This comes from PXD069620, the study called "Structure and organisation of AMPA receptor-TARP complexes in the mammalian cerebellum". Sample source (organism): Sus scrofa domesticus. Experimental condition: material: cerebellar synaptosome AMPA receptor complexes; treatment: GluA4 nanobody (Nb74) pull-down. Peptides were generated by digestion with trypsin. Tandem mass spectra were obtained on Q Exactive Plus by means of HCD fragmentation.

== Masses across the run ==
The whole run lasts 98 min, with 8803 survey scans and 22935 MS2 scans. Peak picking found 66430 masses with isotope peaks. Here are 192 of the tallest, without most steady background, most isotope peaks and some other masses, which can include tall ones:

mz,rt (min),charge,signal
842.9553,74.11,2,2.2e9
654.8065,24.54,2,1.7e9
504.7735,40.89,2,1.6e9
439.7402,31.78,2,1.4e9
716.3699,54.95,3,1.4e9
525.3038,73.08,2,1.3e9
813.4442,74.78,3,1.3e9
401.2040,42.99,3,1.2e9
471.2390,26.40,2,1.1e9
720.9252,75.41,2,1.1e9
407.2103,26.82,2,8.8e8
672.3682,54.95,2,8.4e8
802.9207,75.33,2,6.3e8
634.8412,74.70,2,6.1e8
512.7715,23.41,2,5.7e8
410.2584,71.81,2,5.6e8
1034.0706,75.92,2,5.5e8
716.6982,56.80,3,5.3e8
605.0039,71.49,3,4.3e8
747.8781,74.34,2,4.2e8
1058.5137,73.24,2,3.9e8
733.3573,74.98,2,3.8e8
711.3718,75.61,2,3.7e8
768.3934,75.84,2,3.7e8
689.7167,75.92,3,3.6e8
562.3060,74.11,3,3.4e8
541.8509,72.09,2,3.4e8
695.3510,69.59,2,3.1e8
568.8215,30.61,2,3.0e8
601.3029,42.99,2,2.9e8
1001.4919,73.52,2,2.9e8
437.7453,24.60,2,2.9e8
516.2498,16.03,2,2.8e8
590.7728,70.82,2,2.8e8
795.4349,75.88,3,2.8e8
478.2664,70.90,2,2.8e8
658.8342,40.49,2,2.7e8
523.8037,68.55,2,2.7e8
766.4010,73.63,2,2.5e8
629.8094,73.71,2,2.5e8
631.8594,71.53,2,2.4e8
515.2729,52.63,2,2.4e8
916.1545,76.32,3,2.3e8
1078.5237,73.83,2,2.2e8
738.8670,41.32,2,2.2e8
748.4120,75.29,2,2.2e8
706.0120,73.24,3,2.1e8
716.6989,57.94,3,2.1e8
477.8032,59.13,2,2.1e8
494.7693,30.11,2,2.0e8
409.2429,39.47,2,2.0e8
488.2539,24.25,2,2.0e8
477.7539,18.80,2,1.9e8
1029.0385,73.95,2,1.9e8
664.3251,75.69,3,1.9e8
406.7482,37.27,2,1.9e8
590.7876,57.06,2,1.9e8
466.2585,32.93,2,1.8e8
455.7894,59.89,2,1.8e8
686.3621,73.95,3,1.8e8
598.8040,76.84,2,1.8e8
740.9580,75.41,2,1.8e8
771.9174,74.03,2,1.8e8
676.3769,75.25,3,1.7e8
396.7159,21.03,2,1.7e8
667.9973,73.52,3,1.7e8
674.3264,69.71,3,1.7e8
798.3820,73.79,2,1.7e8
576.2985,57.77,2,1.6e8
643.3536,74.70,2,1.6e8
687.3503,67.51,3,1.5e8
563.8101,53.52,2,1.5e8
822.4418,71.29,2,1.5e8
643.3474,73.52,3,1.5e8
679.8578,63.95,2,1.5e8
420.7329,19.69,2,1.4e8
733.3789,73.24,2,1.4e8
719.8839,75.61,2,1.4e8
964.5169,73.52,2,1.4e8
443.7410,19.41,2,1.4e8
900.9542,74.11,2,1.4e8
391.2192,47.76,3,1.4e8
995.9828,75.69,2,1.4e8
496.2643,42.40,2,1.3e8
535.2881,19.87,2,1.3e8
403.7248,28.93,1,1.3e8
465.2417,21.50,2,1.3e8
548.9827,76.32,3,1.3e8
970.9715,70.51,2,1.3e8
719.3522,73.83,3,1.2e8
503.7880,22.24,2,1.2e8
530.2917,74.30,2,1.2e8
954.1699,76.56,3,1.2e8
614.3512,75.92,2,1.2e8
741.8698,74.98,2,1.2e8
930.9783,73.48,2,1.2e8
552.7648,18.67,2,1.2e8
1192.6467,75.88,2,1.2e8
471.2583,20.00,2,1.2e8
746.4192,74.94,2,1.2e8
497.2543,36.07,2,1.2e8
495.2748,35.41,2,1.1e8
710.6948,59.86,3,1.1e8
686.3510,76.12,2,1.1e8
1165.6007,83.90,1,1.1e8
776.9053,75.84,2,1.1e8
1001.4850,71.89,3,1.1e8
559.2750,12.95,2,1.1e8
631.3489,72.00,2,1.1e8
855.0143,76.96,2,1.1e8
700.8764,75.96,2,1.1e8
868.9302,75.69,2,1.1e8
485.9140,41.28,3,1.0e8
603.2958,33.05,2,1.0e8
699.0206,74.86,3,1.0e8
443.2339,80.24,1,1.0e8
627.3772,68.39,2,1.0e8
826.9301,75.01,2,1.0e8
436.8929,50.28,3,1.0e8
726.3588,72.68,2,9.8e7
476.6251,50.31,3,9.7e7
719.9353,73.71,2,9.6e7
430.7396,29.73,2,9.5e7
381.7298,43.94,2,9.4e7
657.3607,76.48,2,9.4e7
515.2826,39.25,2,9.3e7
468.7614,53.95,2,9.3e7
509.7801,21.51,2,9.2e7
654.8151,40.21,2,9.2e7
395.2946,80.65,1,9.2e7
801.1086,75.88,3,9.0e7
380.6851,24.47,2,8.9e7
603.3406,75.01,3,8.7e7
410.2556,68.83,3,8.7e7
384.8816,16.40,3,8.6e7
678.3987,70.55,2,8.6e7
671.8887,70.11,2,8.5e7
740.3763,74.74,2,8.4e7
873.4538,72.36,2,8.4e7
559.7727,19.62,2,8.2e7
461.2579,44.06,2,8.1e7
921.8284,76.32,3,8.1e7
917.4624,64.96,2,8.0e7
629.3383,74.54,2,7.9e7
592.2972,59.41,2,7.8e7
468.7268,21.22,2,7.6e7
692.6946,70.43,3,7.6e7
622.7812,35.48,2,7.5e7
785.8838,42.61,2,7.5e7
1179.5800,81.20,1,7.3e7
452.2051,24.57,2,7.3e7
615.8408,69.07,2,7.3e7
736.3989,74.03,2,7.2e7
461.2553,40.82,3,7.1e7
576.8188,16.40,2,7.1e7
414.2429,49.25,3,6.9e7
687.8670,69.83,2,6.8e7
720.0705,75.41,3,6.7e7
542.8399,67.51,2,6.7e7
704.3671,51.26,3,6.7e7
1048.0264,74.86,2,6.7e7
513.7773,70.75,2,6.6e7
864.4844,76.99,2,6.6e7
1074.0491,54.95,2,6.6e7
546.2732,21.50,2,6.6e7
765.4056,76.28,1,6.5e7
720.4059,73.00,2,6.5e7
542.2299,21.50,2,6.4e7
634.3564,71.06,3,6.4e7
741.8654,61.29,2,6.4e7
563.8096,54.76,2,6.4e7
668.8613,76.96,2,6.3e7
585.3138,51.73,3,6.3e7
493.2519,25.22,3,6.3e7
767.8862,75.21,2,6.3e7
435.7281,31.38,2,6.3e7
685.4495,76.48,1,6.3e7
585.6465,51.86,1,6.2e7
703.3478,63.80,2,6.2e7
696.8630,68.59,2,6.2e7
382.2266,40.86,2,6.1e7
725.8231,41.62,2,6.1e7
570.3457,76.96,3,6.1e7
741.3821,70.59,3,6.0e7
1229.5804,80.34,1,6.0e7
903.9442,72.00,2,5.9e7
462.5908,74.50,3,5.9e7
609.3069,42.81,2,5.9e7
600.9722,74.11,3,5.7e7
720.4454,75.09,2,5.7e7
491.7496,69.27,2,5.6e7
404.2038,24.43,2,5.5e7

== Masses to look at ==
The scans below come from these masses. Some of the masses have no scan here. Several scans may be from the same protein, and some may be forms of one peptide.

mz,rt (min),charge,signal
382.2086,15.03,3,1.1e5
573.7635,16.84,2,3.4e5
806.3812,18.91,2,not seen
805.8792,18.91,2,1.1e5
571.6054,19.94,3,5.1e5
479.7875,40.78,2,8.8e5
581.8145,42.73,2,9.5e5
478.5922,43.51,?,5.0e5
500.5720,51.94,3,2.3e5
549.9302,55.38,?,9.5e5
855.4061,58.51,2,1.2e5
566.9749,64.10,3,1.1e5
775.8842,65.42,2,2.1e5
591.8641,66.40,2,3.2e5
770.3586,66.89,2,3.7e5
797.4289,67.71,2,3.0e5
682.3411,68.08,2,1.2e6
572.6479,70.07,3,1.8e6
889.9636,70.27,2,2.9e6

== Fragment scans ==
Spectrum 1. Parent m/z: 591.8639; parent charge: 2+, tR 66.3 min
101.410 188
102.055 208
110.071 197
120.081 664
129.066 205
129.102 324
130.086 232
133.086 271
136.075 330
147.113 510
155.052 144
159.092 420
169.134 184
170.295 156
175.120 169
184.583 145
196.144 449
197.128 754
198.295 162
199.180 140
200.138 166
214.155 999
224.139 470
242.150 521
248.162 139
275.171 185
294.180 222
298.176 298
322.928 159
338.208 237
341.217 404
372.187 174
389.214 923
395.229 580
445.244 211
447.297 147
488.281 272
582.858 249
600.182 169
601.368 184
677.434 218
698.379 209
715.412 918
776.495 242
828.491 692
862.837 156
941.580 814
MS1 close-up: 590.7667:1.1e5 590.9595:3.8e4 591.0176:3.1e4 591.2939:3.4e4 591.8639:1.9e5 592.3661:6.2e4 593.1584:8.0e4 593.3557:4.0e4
Ion assignments: 147.113 = y1+ +K | 275.171 = y2+ +Q | 389.214 = y3+ +N | 488.281 = y4+ +V | 601.368 = y5+ +L | 715.412 = y6+ +N | 828.491 = y7+ +I | 941.580 = y8+ +I | 242.150 = b2+ +QI | 129.102 = y1-H2O+ | 130.086 = y1-NH3+ | 372.187 = y3-NH3+ | 698.379 = y6-NH3+ | 224.139 = b2-H2O+ | 338.208 = b3-NH3+ | 677.434 = b6-H2O+ | 776.495 = b7-H2O+ | 214.155 = a2+ | 582.858 = precursor-H2O++ | 341.217 = int IIN
Suggested sequence: QIIINLVNQK (99%)
Protein: Phosphatidylinositol-3-phosphatase SAC1 (SACM1L, A0A4X1TBD3)

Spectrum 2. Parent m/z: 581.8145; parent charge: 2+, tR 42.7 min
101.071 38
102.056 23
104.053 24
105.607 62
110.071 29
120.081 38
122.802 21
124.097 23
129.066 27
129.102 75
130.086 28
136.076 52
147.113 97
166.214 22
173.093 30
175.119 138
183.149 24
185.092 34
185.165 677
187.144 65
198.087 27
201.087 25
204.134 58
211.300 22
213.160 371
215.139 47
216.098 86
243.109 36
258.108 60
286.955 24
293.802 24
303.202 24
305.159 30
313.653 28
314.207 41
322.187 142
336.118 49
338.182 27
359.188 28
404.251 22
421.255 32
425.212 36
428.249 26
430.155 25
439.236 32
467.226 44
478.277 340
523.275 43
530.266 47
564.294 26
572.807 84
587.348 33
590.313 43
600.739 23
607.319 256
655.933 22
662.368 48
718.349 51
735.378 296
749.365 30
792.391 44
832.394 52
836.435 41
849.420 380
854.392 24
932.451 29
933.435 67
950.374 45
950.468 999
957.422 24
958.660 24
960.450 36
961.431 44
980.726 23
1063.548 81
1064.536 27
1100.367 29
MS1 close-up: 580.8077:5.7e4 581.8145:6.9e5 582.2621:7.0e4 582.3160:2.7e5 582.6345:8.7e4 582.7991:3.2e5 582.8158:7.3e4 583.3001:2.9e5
Ion assignments: 175.119 = y1+ +R | 322.187 = y2+ +F | 421.255 = y3+ +V | 478.277 = y4+ +G | 607.319 = y5+ +E | 735.378 = y6+ +Q | 849.420 = y7+ +N | 425.212 = y7++ | 950.468 = y8+ +T | 1063.548 = y9+ +L | 213.160 = b2+ +VL | 314.207 = b3+ +T | 428.249 = b4+ +N | 305.159 = y2-NH3+ | 718.349 = y6-NH3+ | 359.188 = y6-H2O++ | 832.394 = y7-NH3+ | 932.451 = y8-H2O+ | 933.435 = y8-NH3+ | 467.226 = y8-NH3++ | 523.275 = y9-H2O++ | 185.165 = a2+ | 572.807 = precursor-H2O++ | 187.144 = int LT-CO | 198.087 = int TN-H2O | 215.139 = int LT | 216.098 = int TN | 243.109 = int NQ | 258.108 = int QE | 101.071 = imm Q | 102.056 = imm E | 120.081 = imm F
Suggested sequence: VLTNQEGVFR (99%)
Protein: Phosphatidylinositol-3-phosphatase SAC1 (SACM1L, A0A4X1TBD3)

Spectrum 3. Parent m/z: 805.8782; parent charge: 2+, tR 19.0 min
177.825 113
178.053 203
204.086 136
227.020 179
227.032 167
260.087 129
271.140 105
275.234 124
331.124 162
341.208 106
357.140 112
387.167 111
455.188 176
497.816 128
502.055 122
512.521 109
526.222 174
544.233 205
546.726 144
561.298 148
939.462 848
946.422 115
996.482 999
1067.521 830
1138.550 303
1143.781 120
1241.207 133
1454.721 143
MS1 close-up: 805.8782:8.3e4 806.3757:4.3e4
Ion assignments: 939.462 = y11+ | 996.482 = y12+ +G | 1067.521 = y13+ +A | 1138.550 = y14+ +A | 260.087 = b3+ +SDG | 331.124 = b4+ +A | 544.233 = b7+ +AAA | 455.188 = b6-H2O+ | 526.222 = b7-H2O+ | 271.140 = int GAAA
Suggested sequence: SDGAAAAAGPGPEGAAGGAR (90%)
Protein: XK-related protein (A0A8D1QLN6)

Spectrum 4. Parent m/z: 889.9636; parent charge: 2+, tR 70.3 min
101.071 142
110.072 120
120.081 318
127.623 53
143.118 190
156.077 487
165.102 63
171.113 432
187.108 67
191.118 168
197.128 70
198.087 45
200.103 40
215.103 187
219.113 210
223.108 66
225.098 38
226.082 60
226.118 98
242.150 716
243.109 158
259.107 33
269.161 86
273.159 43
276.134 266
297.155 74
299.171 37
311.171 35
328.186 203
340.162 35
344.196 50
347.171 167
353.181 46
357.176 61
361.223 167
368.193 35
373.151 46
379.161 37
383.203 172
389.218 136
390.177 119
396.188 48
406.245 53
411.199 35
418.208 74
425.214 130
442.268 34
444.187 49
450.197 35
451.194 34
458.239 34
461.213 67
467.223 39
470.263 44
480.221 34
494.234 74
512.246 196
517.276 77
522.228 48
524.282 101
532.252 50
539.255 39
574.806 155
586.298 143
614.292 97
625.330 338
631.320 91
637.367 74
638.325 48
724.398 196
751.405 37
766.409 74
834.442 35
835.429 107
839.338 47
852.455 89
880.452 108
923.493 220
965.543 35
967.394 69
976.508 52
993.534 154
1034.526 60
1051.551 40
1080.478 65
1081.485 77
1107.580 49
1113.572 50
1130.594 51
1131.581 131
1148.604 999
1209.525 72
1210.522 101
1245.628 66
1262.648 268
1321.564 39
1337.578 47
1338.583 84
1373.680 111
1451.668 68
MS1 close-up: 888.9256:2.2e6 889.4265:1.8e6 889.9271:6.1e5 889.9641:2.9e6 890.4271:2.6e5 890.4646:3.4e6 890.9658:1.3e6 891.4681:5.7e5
Ion assignments: 156.077 = y1+ +H | 269.161 = y2+ +L | 383.203 = y3+ +N | 512.246 = y4+ +E | 625.330 = y5+ +L | 724.398 = y6+ +V | 852.455 = y7+ +Q | 923.493 = y8+ +A | 1051.551 = y9+ +Q | 1148.604 = y10+ +P | 574.806 = y10++ | 1262.648 = y11+ +N | 171.113 = b2+ +AV | 242.150 = b3+ +A | 389.218 = b4+ +F | 517.276 = b5+ +Q | 631.320 = b6+ +N | 494.234 = y4-H2O+ | 834.442 = y7-H2O+ | 835.429 = y7-NH3+ | 1034.526 = y9-NH3+ | 1130.594 = y10-H2O+ | 1131.581 = y10-NH3+ | 1245.628 = y11-NH3+ | 1373.680 = y12-NH3+ | 614.292 = b6-NH3+ | 143.118 = a2+ | 361.223 = a4+ | 191.118 = int AF-CO | 200.103 = int QA | 219.113 = int AF | 226.118 = int PQ | 243.109 = int QN | 276.134 = int FQ | 297.155 = int PQA | 299.171 = int AQV | 340.162 = int QNP | 347.171 = int AFQ | 357.176 = int LEN | 390.177 = int FQN | 411.199 = int NPQA | 425.214 = int PQAQ | 461.213 = int AFQN | 470.263 = int QVLE | 524.282 = int PQAQV | 637.367 = int PQAQVL | 101.071 = imm Q | 110.072 = imm H | 120.081 = imm F
Suggested sequence: AVAFQNPQAQVLENLH (99%)
Protein: Cytochrome b-c1 complex subunit 2, mitochondrial (A0A480ZC83)

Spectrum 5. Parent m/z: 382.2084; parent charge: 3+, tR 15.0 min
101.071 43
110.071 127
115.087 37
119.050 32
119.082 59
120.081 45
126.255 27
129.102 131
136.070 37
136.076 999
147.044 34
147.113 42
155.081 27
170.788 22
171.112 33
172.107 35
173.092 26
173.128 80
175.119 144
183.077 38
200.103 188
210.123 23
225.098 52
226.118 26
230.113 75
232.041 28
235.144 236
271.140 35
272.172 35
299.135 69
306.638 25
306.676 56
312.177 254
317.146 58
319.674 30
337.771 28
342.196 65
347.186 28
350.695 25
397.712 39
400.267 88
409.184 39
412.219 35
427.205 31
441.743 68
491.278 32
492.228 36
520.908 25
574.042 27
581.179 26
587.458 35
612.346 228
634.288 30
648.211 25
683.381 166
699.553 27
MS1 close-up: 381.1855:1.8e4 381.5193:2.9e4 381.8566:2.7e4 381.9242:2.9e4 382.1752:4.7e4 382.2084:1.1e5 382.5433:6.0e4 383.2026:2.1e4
Ion assignments: 175.119 = y1+ +R | 272.172 = y2+ +P | 400.267 = y3+ +K | 612.346 = y5+ +PD | 306.676 = y5++ | 683.381 = y6+ +A | 342.196 = y6++ | 441.743 = y8++ +AQ | 491.278 = y9++ +V | 397.712 = y7-NH3++ | 235.144 = a2+ | 171.112 = int VA | 172.107 = int AQ-CO | 200.103 = int AQ | 271.140 = int AQA | 412.219 = int APDK | 101.071 = imm Q | 136.076 = imm Y
Suggested sequence: YVAQAPDKPR (99%)
Protein: Heat shock protein 75 kDa, mitochondrial (A0A4X1VUS4)

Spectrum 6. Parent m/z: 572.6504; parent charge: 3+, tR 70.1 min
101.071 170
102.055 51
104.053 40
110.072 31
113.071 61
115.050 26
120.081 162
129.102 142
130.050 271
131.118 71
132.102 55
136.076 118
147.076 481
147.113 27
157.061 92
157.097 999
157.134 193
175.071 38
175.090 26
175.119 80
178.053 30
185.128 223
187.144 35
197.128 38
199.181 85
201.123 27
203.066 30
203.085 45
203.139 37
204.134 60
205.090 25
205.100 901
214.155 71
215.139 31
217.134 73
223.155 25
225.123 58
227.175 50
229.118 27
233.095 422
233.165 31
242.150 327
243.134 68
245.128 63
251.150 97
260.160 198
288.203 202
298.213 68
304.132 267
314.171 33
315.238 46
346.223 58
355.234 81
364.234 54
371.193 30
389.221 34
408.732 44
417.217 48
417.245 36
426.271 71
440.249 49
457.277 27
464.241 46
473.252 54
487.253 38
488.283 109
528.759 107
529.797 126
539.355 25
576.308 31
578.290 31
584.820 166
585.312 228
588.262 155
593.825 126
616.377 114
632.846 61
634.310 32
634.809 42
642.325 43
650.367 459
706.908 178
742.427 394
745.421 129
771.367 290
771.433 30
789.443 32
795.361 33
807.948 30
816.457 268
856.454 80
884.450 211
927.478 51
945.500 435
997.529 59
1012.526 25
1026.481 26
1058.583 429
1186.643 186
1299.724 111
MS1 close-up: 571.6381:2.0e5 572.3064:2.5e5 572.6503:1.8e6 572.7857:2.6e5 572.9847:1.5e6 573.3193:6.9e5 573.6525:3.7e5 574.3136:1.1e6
Ion assignments: 175.119 = y1+ +R | 288.203 = y2+ +L | 417.245 = y3+ +E | 488.283 = y4+ +A | 616.377 = y5+ +K | 745.421 = y6+ +E | 816.457 = y7+ +A | 408.732 = y7++ | 945.500 = y8+ +E | 473.252 = y8++ | 1058.583 = y9+ +I | 529.797 = y9++ | 1186.643 = y10+ +Q | 593.825 = y10++ | 1299.724 = y11+ +L | 650.367 = y11++ | 706.908 = y12++ +I | 742.427 = y13++ +A | 807.948 = y14++ +M | 233.095 = b2+ +TM | 304.132 = b3+ +A | 417.217 = b4+ +I | 584.820 = y10-H2O++ | 585.312 = y10-NH3++ | 205.100 = a2+ | 389.221 = a4+ | 157.134 = int AI-CO | 175.090 = int MA-CO | 185.128 = int AI | 199.181 = int IL-CO | 203.085 = int MA | 214.155 = int LQ-CO | 215.139 = int IE-CO | 225.123 = int IE-H2O | 227.175 = int IL | 242.150 = int LQ | 243.134 = int IE | 298.213 = int AIL | 314.171 = int IEA | 355.234 = int ILQ | 371.193 = int QIE | 426.271 = int AILQ | 101.071 = imm Q | 102.055 = imm E | 104.053 = imm M
Suggested sequence: TMAILQIEAEKAELR (99%)
Protein: NADH dehydrogenase [ubiquinone] 1 beta subcomplex subunit 5, mitochondrial (NDUFB5, A0A8D0U647)

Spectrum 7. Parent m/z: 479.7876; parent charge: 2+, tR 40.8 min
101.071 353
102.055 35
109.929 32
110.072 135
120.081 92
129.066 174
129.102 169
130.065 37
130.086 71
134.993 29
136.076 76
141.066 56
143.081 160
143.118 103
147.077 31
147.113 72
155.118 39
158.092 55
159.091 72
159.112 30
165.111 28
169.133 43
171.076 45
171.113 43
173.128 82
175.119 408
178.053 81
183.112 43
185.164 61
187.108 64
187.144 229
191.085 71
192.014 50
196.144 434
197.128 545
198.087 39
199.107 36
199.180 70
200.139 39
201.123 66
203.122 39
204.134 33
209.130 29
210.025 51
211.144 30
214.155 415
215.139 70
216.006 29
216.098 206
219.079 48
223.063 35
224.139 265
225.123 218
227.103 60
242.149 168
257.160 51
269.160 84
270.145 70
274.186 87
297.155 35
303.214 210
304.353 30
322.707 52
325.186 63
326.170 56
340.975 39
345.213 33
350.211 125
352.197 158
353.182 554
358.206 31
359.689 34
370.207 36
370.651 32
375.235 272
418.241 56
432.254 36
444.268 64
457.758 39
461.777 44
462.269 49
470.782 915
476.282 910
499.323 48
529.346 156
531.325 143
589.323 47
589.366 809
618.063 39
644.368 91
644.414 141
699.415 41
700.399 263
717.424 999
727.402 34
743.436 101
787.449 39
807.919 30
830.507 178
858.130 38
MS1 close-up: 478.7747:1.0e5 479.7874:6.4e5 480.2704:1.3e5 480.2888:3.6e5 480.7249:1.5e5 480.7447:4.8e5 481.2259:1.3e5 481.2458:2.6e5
Ion assignments: 175.119 = y1+ +R | 274.186 = y2+ +V | 375.235 = y3+ +T | 476.282 = y4+ +T | 589.366 = y5+ +L | 717.424 = y6+ +Q | 830.507 = y7+ +L | 242.149 = b2+ +QL | 370.207 = b3+ +Q | 158.092 = y1-NH3+ | 257.160 = y2-NH3+ | 358.206 = y3-NH3+ | 699.415 = y6-H2O+ | 700.399 = y6-NH3+ | 350.211 = y6-H2O++ | 224.139 = b2-H2O+ | 225.123 = b2-NH3+ | 352.197 = b3-H2O+ | 353.182 = b3-NH3+ | 101.071 = a1+ | 214.155 = a2+ | 470.782 = precursor-H2O++ | 173.128 = int TV-CO | 183.112 = int TV-H2O | 187.144 = int LT-CO | 197.128 = int LT-H2O | 201.123 = int TV | 215.139 = int LT
Suggested sequence: QLQLTTVR (99%)
Protein: GPI inositol-deacylase (PGAP1, A0A0B8RSE8)

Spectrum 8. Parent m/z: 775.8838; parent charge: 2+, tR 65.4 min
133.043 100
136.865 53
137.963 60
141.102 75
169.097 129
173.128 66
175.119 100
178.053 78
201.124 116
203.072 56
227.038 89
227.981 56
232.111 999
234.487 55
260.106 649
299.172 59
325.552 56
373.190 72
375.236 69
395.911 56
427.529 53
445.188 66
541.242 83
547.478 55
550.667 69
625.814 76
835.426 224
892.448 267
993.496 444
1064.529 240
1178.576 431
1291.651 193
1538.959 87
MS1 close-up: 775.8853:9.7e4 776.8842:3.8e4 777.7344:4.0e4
Ion assignments: 175.119 = y1+ +R | 375.236 = y3+ +TV | 835.426 = y7+ | 892.448 = y8+ +G | 993.496 = y9+ +T | 1064.529 = y10+ +A | 1178.576 = y11+ +N | 1291.651 = y12+ +I | 260.106 = b2+ +C[Carbamidomethyl]V | 373.190 = b3+ +I | 541.242 = b5-NH3+ | 133.043 = a1+ | 232.111 = a2+ | 173.128 = int TV-CO | 201.124 = int TV | 299.172 = int INA
Suggested sequence: C[Carbamidomethyl]VINATGPFTDTVR (99%)
Protein: Glycerol-3-phosphate dehydrogenase (GPD2, A0A286ZKW5)

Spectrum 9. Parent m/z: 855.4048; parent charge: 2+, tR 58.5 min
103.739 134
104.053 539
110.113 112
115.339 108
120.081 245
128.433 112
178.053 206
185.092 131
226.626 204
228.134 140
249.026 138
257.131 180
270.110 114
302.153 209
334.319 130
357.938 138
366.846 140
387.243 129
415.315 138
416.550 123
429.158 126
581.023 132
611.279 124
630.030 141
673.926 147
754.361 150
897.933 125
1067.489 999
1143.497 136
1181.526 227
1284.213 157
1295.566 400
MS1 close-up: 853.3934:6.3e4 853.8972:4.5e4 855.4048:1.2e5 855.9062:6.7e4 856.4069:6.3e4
Ion assignments: 754.361 = y6+ | 1067.489 = y9+ +PSE | 1181.526 = y10+ +N | 1295.566 = y11+ +N | 302.153 = b3+ +IGM | 185.092 = int PS | 228.134 = int IN | 429.158 = int PSED | 104.053 = imm M
Suggested sequence: IGMINNPSEDISYEK (90%)
Protein: UDP-glucose ceramide glucosyltransferase-like 1 (UGGT1, A0A4X1VSC0)

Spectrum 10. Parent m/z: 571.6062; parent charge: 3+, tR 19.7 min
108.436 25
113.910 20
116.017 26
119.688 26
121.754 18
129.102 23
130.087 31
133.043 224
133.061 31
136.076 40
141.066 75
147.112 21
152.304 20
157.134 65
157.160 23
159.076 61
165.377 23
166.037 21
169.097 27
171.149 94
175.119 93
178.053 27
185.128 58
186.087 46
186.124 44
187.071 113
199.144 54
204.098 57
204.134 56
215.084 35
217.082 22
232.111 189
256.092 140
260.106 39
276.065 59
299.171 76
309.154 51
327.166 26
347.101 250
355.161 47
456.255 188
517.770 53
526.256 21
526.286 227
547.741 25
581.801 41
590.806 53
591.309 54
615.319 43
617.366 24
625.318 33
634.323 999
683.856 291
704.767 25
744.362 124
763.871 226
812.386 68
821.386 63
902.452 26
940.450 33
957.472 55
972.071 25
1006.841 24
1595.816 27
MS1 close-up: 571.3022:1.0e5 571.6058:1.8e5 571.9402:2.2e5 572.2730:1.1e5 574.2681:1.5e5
Ion assignments: 175.119 = y1+ +R | 456.255 = y4+ +PPS | 526.286 = y9++ | 590.806 = y10++ +E | 634.323 = y11++ +S | 683.856 = y12++ +V | 763.871 = y13++ +C[Carbamidomethyl] | 821.386 = y14++ +D | 187.071 = b2+ +AD | 347.101 = b3+ +C[Carbamidomethyl] | 517.770 = y9-NH3++ | 581.801 = y10-H2O++ | 625.318 = y11-H2O++ | 812.386 = y14-H2O++ | 159.076 = a2+ | 217.082 = int SE | 232.111 = int C[Carbamidomethyl]V-CO | 260.106 = int C[Carbamidomethyl]V | 276.065 = int DC[Carbamidomethyl] | 133.043 = imm C(cam) | 591.309 = y10++ 13C
Suggested sequence: ADC[Carbamidomethyl]VSEPVNREPPSR (99%)
Protein: Glycerol-3-phosphate dehydrogenase (GPD2, A0A286ZKW5)

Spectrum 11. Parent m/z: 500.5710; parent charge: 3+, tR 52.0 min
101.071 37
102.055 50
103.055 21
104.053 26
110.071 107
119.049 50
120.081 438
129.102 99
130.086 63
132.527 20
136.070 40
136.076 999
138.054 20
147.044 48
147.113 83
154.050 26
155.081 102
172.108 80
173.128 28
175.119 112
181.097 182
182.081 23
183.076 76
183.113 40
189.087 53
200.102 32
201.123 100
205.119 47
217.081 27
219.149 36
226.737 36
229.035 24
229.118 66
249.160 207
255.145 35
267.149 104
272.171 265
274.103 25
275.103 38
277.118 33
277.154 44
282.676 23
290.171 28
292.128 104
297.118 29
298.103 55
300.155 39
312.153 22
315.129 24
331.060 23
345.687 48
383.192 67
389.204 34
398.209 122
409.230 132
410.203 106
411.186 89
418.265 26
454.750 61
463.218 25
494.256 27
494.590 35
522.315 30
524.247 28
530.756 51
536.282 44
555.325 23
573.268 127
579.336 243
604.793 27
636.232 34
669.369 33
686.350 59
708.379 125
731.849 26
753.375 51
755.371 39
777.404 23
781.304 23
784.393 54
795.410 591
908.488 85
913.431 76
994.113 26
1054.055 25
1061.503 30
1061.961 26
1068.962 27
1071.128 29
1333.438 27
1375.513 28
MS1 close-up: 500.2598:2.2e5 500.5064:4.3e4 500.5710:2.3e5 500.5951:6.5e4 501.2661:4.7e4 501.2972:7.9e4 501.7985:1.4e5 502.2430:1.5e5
Ion assignments: 147.113 = y1+ +K | 418.265 = y4+ +SAI | 555.325 = y5+ +H | 669.369 = y6+ +N | 784.393 = y7+ +D | 913.431 = y8+ +E | 530.756 = y9++ +F | 292.128 = b2+ +YQ | 129.102 = y1-H2O+ | 130.086 = y1-NH3+ | 201.123 = y4-NH3++ | 275.103 = b2-NH3+ | 101.071 = imm Q | 102.055 = imm E | 110.071 = imm H | 120.081 = imm F | 136.076 = imm Y
Suggested sequence: YQFFEDNHSAIK isolated at M+1 (99%)
Protein: UDP-glucose ceramide glucosyltransferase-like 1 (UGGT1, A0A4X1VSC0)

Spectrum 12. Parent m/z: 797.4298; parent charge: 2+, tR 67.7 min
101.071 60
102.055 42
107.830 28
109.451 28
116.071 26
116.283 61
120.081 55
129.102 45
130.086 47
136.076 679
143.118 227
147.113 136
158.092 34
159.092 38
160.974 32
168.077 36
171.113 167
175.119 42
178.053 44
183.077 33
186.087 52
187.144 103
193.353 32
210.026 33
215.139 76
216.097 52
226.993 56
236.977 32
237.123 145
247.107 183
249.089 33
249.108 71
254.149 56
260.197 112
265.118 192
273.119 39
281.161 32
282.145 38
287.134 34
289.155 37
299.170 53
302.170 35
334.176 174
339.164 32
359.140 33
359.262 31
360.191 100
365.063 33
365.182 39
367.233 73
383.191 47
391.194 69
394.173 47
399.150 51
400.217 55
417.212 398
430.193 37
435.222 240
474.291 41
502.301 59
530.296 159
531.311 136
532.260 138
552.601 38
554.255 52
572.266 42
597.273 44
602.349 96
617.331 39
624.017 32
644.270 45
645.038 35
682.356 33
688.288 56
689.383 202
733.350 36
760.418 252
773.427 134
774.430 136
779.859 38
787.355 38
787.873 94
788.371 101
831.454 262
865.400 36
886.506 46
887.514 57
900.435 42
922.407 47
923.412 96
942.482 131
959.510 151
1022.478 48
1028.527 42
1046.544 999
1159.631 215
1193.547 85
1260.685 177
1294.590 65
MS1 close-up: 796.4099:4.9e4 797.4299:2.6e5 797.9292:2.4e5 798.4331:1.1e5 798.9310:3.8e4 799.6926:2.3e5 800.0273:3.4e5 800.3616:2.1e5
Ion assignments: 147.113 = y1+ +K | 260.197 = y2+ +I | 359.262 = y3+ +V | 474.291 = y4+ +D | 531.311 = y5+ +G | 602.349 = y6+ +A | 689.383 = y7+ +S | 760.418 = y8+ +A | 831.454 = y9+ +A | 959.510 = y10+ +Q | 1046.544 = y11+ +S | 1159.631 = y12+ +I | 1260.685 = y13+ +T | 171.113 = b2+ +GI | 334.176 = b3+ +Y | 435.222 = b4+ +T | 129.102 = y1-H2O+ | 130.086 = y1-NH3+ | 942.482 = y10-NH3+ | 1028.527 = y11-H2O+ | 417.212 = b4-H2O+ | 530.296 = b5-H2O+ | 617.331 = b6-H2O+ | 143.118 = a2+ | 187.144 = int TI-CO | 215.139 = int TI | 216.097 = int SQ | 237.123 = int YT-CO | 247.107 = int YT-H2O | 265.118 = int YT | 287.134 = int SQA | 302.170 = int TIS | 400.217 = int ISQA | 101.071 = imm Q | 136.076 = imm Y
Suggested sequence: GIYTISQAASAGDVIK (99%)
Protein: Cytochrome b-c1 complex subunit 2, mitochondrial (A0A480ZC83)

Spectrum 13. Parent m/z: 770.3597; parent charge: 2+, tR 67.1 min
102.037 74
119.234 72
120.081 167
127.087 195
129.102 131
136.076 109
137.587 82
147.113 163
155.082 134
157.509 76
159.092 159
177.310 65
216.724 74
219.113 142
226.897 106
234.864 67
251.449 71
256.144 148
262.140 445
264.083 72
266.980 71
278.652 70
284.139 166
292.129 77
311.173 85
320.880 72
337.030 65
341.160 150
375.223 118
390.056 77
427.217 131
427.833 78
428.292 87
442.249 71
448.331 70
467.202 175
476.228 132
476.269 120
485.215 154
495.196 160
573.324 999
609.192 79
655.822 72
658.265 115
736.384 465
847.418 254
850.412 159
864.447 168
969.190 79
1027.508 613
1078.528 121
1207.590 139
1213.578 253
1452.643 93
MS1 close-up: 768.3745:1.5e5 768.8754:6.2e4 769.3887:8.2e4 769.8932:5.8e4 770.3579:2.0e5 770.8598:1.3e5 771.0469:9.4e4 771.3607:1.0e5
Ion assignments: 147.113 = y1+ +K | 262.140 = y2+ +D | 375.223 = y3+ +I | 476.269 = y4+ +T | 573.324 = y5+ +P | 736.384 = y6+ +Y | 864.447 = y7+ +Q | 1027.508 = y8+ +Y | 1213.578 = y9+ +W | 655.822 = y10++ +P | 129.102 = y1-H2O+ | 847.418 = y7-NH3+ | 495.196 = b5-H2O+ | 658.265 = b6-H2O+ | 127.087 = int GP-CO | 155.082 = int GP | 256.144 = int PW-CO | 284.139 = int PW | 292.129 = int YQ | 341.160 = int GPW | 427.217 = int PTID | 136.076 = imm Y | 159.092 = imm W
Suggested sequence: GDGPWYQYPTIDK (99%)
Protein: NADH dehydrogenase [ubiquinone] 1 beta subcomplex subunit 5, mitochondrial (NDUFB5, A0A8D0U647)

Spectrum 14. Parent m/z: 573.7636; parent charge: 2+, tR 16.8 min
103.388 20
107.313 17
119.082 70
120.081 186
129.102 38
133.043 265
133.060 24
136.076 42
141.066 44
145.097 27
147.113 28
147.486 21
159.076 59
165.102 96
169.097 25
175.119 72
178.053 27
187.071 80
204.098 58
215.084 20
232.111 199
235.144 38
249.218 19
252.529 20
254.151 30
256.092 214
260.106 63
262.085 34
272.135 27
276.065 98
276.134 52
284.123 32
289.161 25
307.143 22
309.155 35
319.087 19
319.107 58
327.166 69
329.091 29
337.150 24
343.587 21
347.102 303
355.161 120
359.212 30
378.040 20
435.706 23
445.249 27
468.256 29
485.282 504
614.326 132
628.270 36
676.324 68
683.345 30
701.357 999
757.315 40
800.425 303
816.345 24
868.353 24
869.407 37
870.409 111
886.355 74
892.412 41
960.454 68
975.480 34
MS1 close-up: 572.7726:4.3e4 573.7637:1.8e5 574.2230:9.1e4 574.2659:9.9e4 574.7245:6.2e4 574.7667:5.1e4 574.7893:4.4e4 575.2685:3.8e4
Against scan 10, this peptide measures about 566.28 Da lighter. The peaks in common include scan 10's b2+, b3+ and y1+.
Ion assignments: 175.119 = y1+ +R | 289.161 = y2+ +N | 485.282 = y4+ +PV | 614.326 = y5+ +E | 701.357 = y6+ +S | 800.425 = y7+ +V | 960.454 = y8+ +C[Carbamidomethyl] | 187.071 = b2+ +AD | 347.102 = b3+ +C[Carbamidomethyl] | 272.135 = y2-NH3+ | 468.256 = y4-NH3+ | 683.345 = y6-H2O+ | 329.091 = b3-H2O+ | 159.076 = a2+ | 319.107 = a3+ | 232.111 = int C[Carbamidomethyl]V-CO | 260.106 = int C[Carbamidomethyl]V | 276.065 = int DC[Carbamidomethyl] | 133.043 = imm C(cam)
Suggested sequence: ADC[Carbamidomethyl]VSEPVNR (99%)
Protein: Glycerol-3-phosphate dehydrogenase (GPD2, A0A286ZKW5)

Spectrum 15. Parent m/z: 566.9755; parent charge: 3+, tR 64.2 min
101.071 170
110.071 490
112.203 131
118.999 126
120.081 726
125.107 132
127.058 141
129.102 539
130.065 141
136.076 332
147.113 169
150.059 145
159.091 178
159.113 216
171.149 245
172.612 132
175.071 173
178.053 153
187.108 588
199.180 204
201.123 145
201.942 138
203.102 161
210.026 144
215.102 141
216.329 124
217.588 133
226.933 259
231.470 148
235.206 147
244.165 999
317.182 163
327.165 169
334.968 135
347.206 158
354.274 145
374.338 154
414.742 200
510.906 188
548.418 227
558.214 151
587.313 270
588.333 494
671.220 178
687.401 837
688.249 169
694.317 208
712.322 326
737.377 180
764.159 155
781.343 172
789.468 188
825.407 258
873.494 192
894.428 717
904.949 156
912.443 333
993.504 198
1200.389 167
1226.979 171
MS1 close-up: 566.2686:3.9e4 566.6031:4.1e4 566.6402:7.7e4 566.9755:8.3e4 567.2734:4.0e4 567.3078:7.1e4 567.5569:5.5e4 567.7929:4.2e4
Ion assignments: 147.113 = y1+ +K | 244.165 = y2+ +P | 588.333 = y6+ | 687.401 = y7+ +V | 873.494 = y9+ +SV | 201.123 = b2+ +LS | 712.322 = b7+ | 825.407 = b8+ +L | 912.443 = b9+ +S | 129.102 = y1-H2O+ | 694.317 = b7-H2O+ | 894.428 = b9-H2O+ | 993.504 = b10-H2O+ | 110.071 = imm H
Suggested sequence: LSDHTSALSVVSSAVPK isolated at M+1 (99%)
Protein: GPI inositol-deacylase (PGAP1, A0A0B8RSE8)

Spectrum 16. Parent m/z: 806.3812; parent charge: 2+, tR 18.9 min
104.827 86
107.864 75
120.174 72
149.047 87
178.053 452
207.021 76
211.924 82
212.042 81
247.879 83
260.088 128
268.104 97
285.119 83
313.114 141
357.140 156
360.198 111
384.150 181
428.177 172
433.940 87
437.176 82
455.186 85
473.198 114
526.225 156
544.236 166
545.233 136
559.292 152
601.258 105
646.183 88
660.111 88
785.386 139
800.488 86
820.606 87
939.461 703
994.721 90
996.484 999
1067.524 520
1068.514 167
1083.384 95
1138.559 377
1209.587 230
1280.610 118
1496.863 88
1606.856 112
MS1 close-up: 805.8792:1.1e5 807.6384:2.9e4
Ion assignments: 360.198 = y4+ | 559.292 = y7+ +GAA | 785.386 = y9+ +PE | 939.461 = y11+ +PG | 996.484 = y12+ +G | 1067.524 = y13+ +A | 1138.559 = y14+ +A | 1209.587 = y15+ +A | 260.088 = b3+ +SDG | 473.198 = b6+ +AAA | 544.236 = b7+ +A | 313.114 = b4-H2O+ | 384.150 = b5-H2O+ | 455.186 = b6-H2O+ | 526.225 = b7-H2O+
Suggested sequence: SDGAAAAAGPGPEGAAGGAR isolated at M+1 (99%)
Protein: XK-related protein (A0A8D1QLN6)

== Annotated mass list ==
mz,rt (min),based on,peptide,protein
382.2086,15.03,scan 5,YVAQAPDKPR,"Heat shock protein 75 kDa, mitochondrial (A0A4X1VUS4)"
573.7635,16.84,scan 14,ADC[Carbamidomethyl]VSEPVNR,GPD2
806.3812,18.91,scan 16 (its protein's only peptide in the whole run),SDGAAAAAGPGPEGAAGGAR isolated at M+1,XK-related protein (A0A8D1QLN6) (rests on one peptide)
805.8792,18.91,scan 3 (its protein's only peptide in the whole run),SDGAAAAAGPGPEGAAGGAR,XK-related protein (A0A8D1QLN6) (rests on one peptide)
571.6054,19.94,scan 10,ADC[Carbamidomethyl]VSEPVNREPPSR,GPD2
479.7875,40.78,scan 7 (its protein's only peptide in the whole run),QLQLTTVR,PGAP1 (rests on one peptide)
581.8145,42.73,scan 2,VLTNQEGVFR,SACM1L
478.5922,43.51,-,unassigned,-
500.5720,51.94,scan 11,YQFFEDNHSAIK isolated at M+1,UGGT1
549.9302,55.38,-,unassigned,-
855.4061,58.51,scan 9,IGMINNPSEDISYEK,UGGT1
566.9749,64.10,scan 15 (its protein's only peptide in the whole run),LSDHTSALSVVSSAVPK isolated at M+1,PGAP1 (rests on one peptide)
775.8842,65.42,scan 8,C[Carbamidomethyl]VINATGPFTDTVR,GPD2
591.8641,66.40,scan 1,QIIINLVNQK,SACM1L
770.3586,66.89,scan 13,GDGPWYQYPTIDK,NDUFB5
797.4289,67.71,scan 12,GIYTISQAASAGDVIK,"Cytochrome b-c1 complex subunit 2, mitochondrial (A0A480ZC83)"
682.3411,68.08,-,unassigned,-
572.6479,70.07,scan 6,TMAILQIEAEKAELR,NDUFB5
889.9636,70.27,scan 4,AVAFQNPQAQVLENLH,"Cytochrome b-c1 complex subunit 2, mitochondrial (A0A480ZC83)"

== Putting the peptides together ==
- Scans 1 and 2: 2 peptides of Phosphatidylinositol-3-phosphatase SAC1 (SACM1L, A0A4X1TBD3). These scans cover residues 324-333 and 399-408 of its 617 residues.
- Scans 4 and 12: 2 peptides of Cytochrome b-c1 complex subunit 2, mitochondrial (A0A480ZC83). These scans cover residues 166-181 and 340-355 of its 456 residues.
- Scans 6 and 13: 2 peptides of NADH dehydrogenase [ubiquinone] 1 beta subcomplex subunit 5, mitochondrial (NDUFB5, A0A8D0U647). These scans cover residues 136-150 and 164-176 of its 189 residues.
- Scans 7 and 15: 2 peptides of GPI inositol-deacylase (PGAP1, A0A0B8RSE8). These scans cover residues 259-275 and 290-297 of its 922 residues.
- Scans 8, 10 and 14: 3 peptides of Glycerol-3-phosphate dehydrogenase (GPD2, A0A286ZKW5). These scans cover residues 95-109 and 337-350 of its 779 residues.
- Scans 9 and 11: 2 peptides of UDP-glucose ceramide glucosyltransferase-like 1 (UGGT1, A0A4X1VSC0). These scans cover residues 793-807 and 966-977 of its 1573 residues.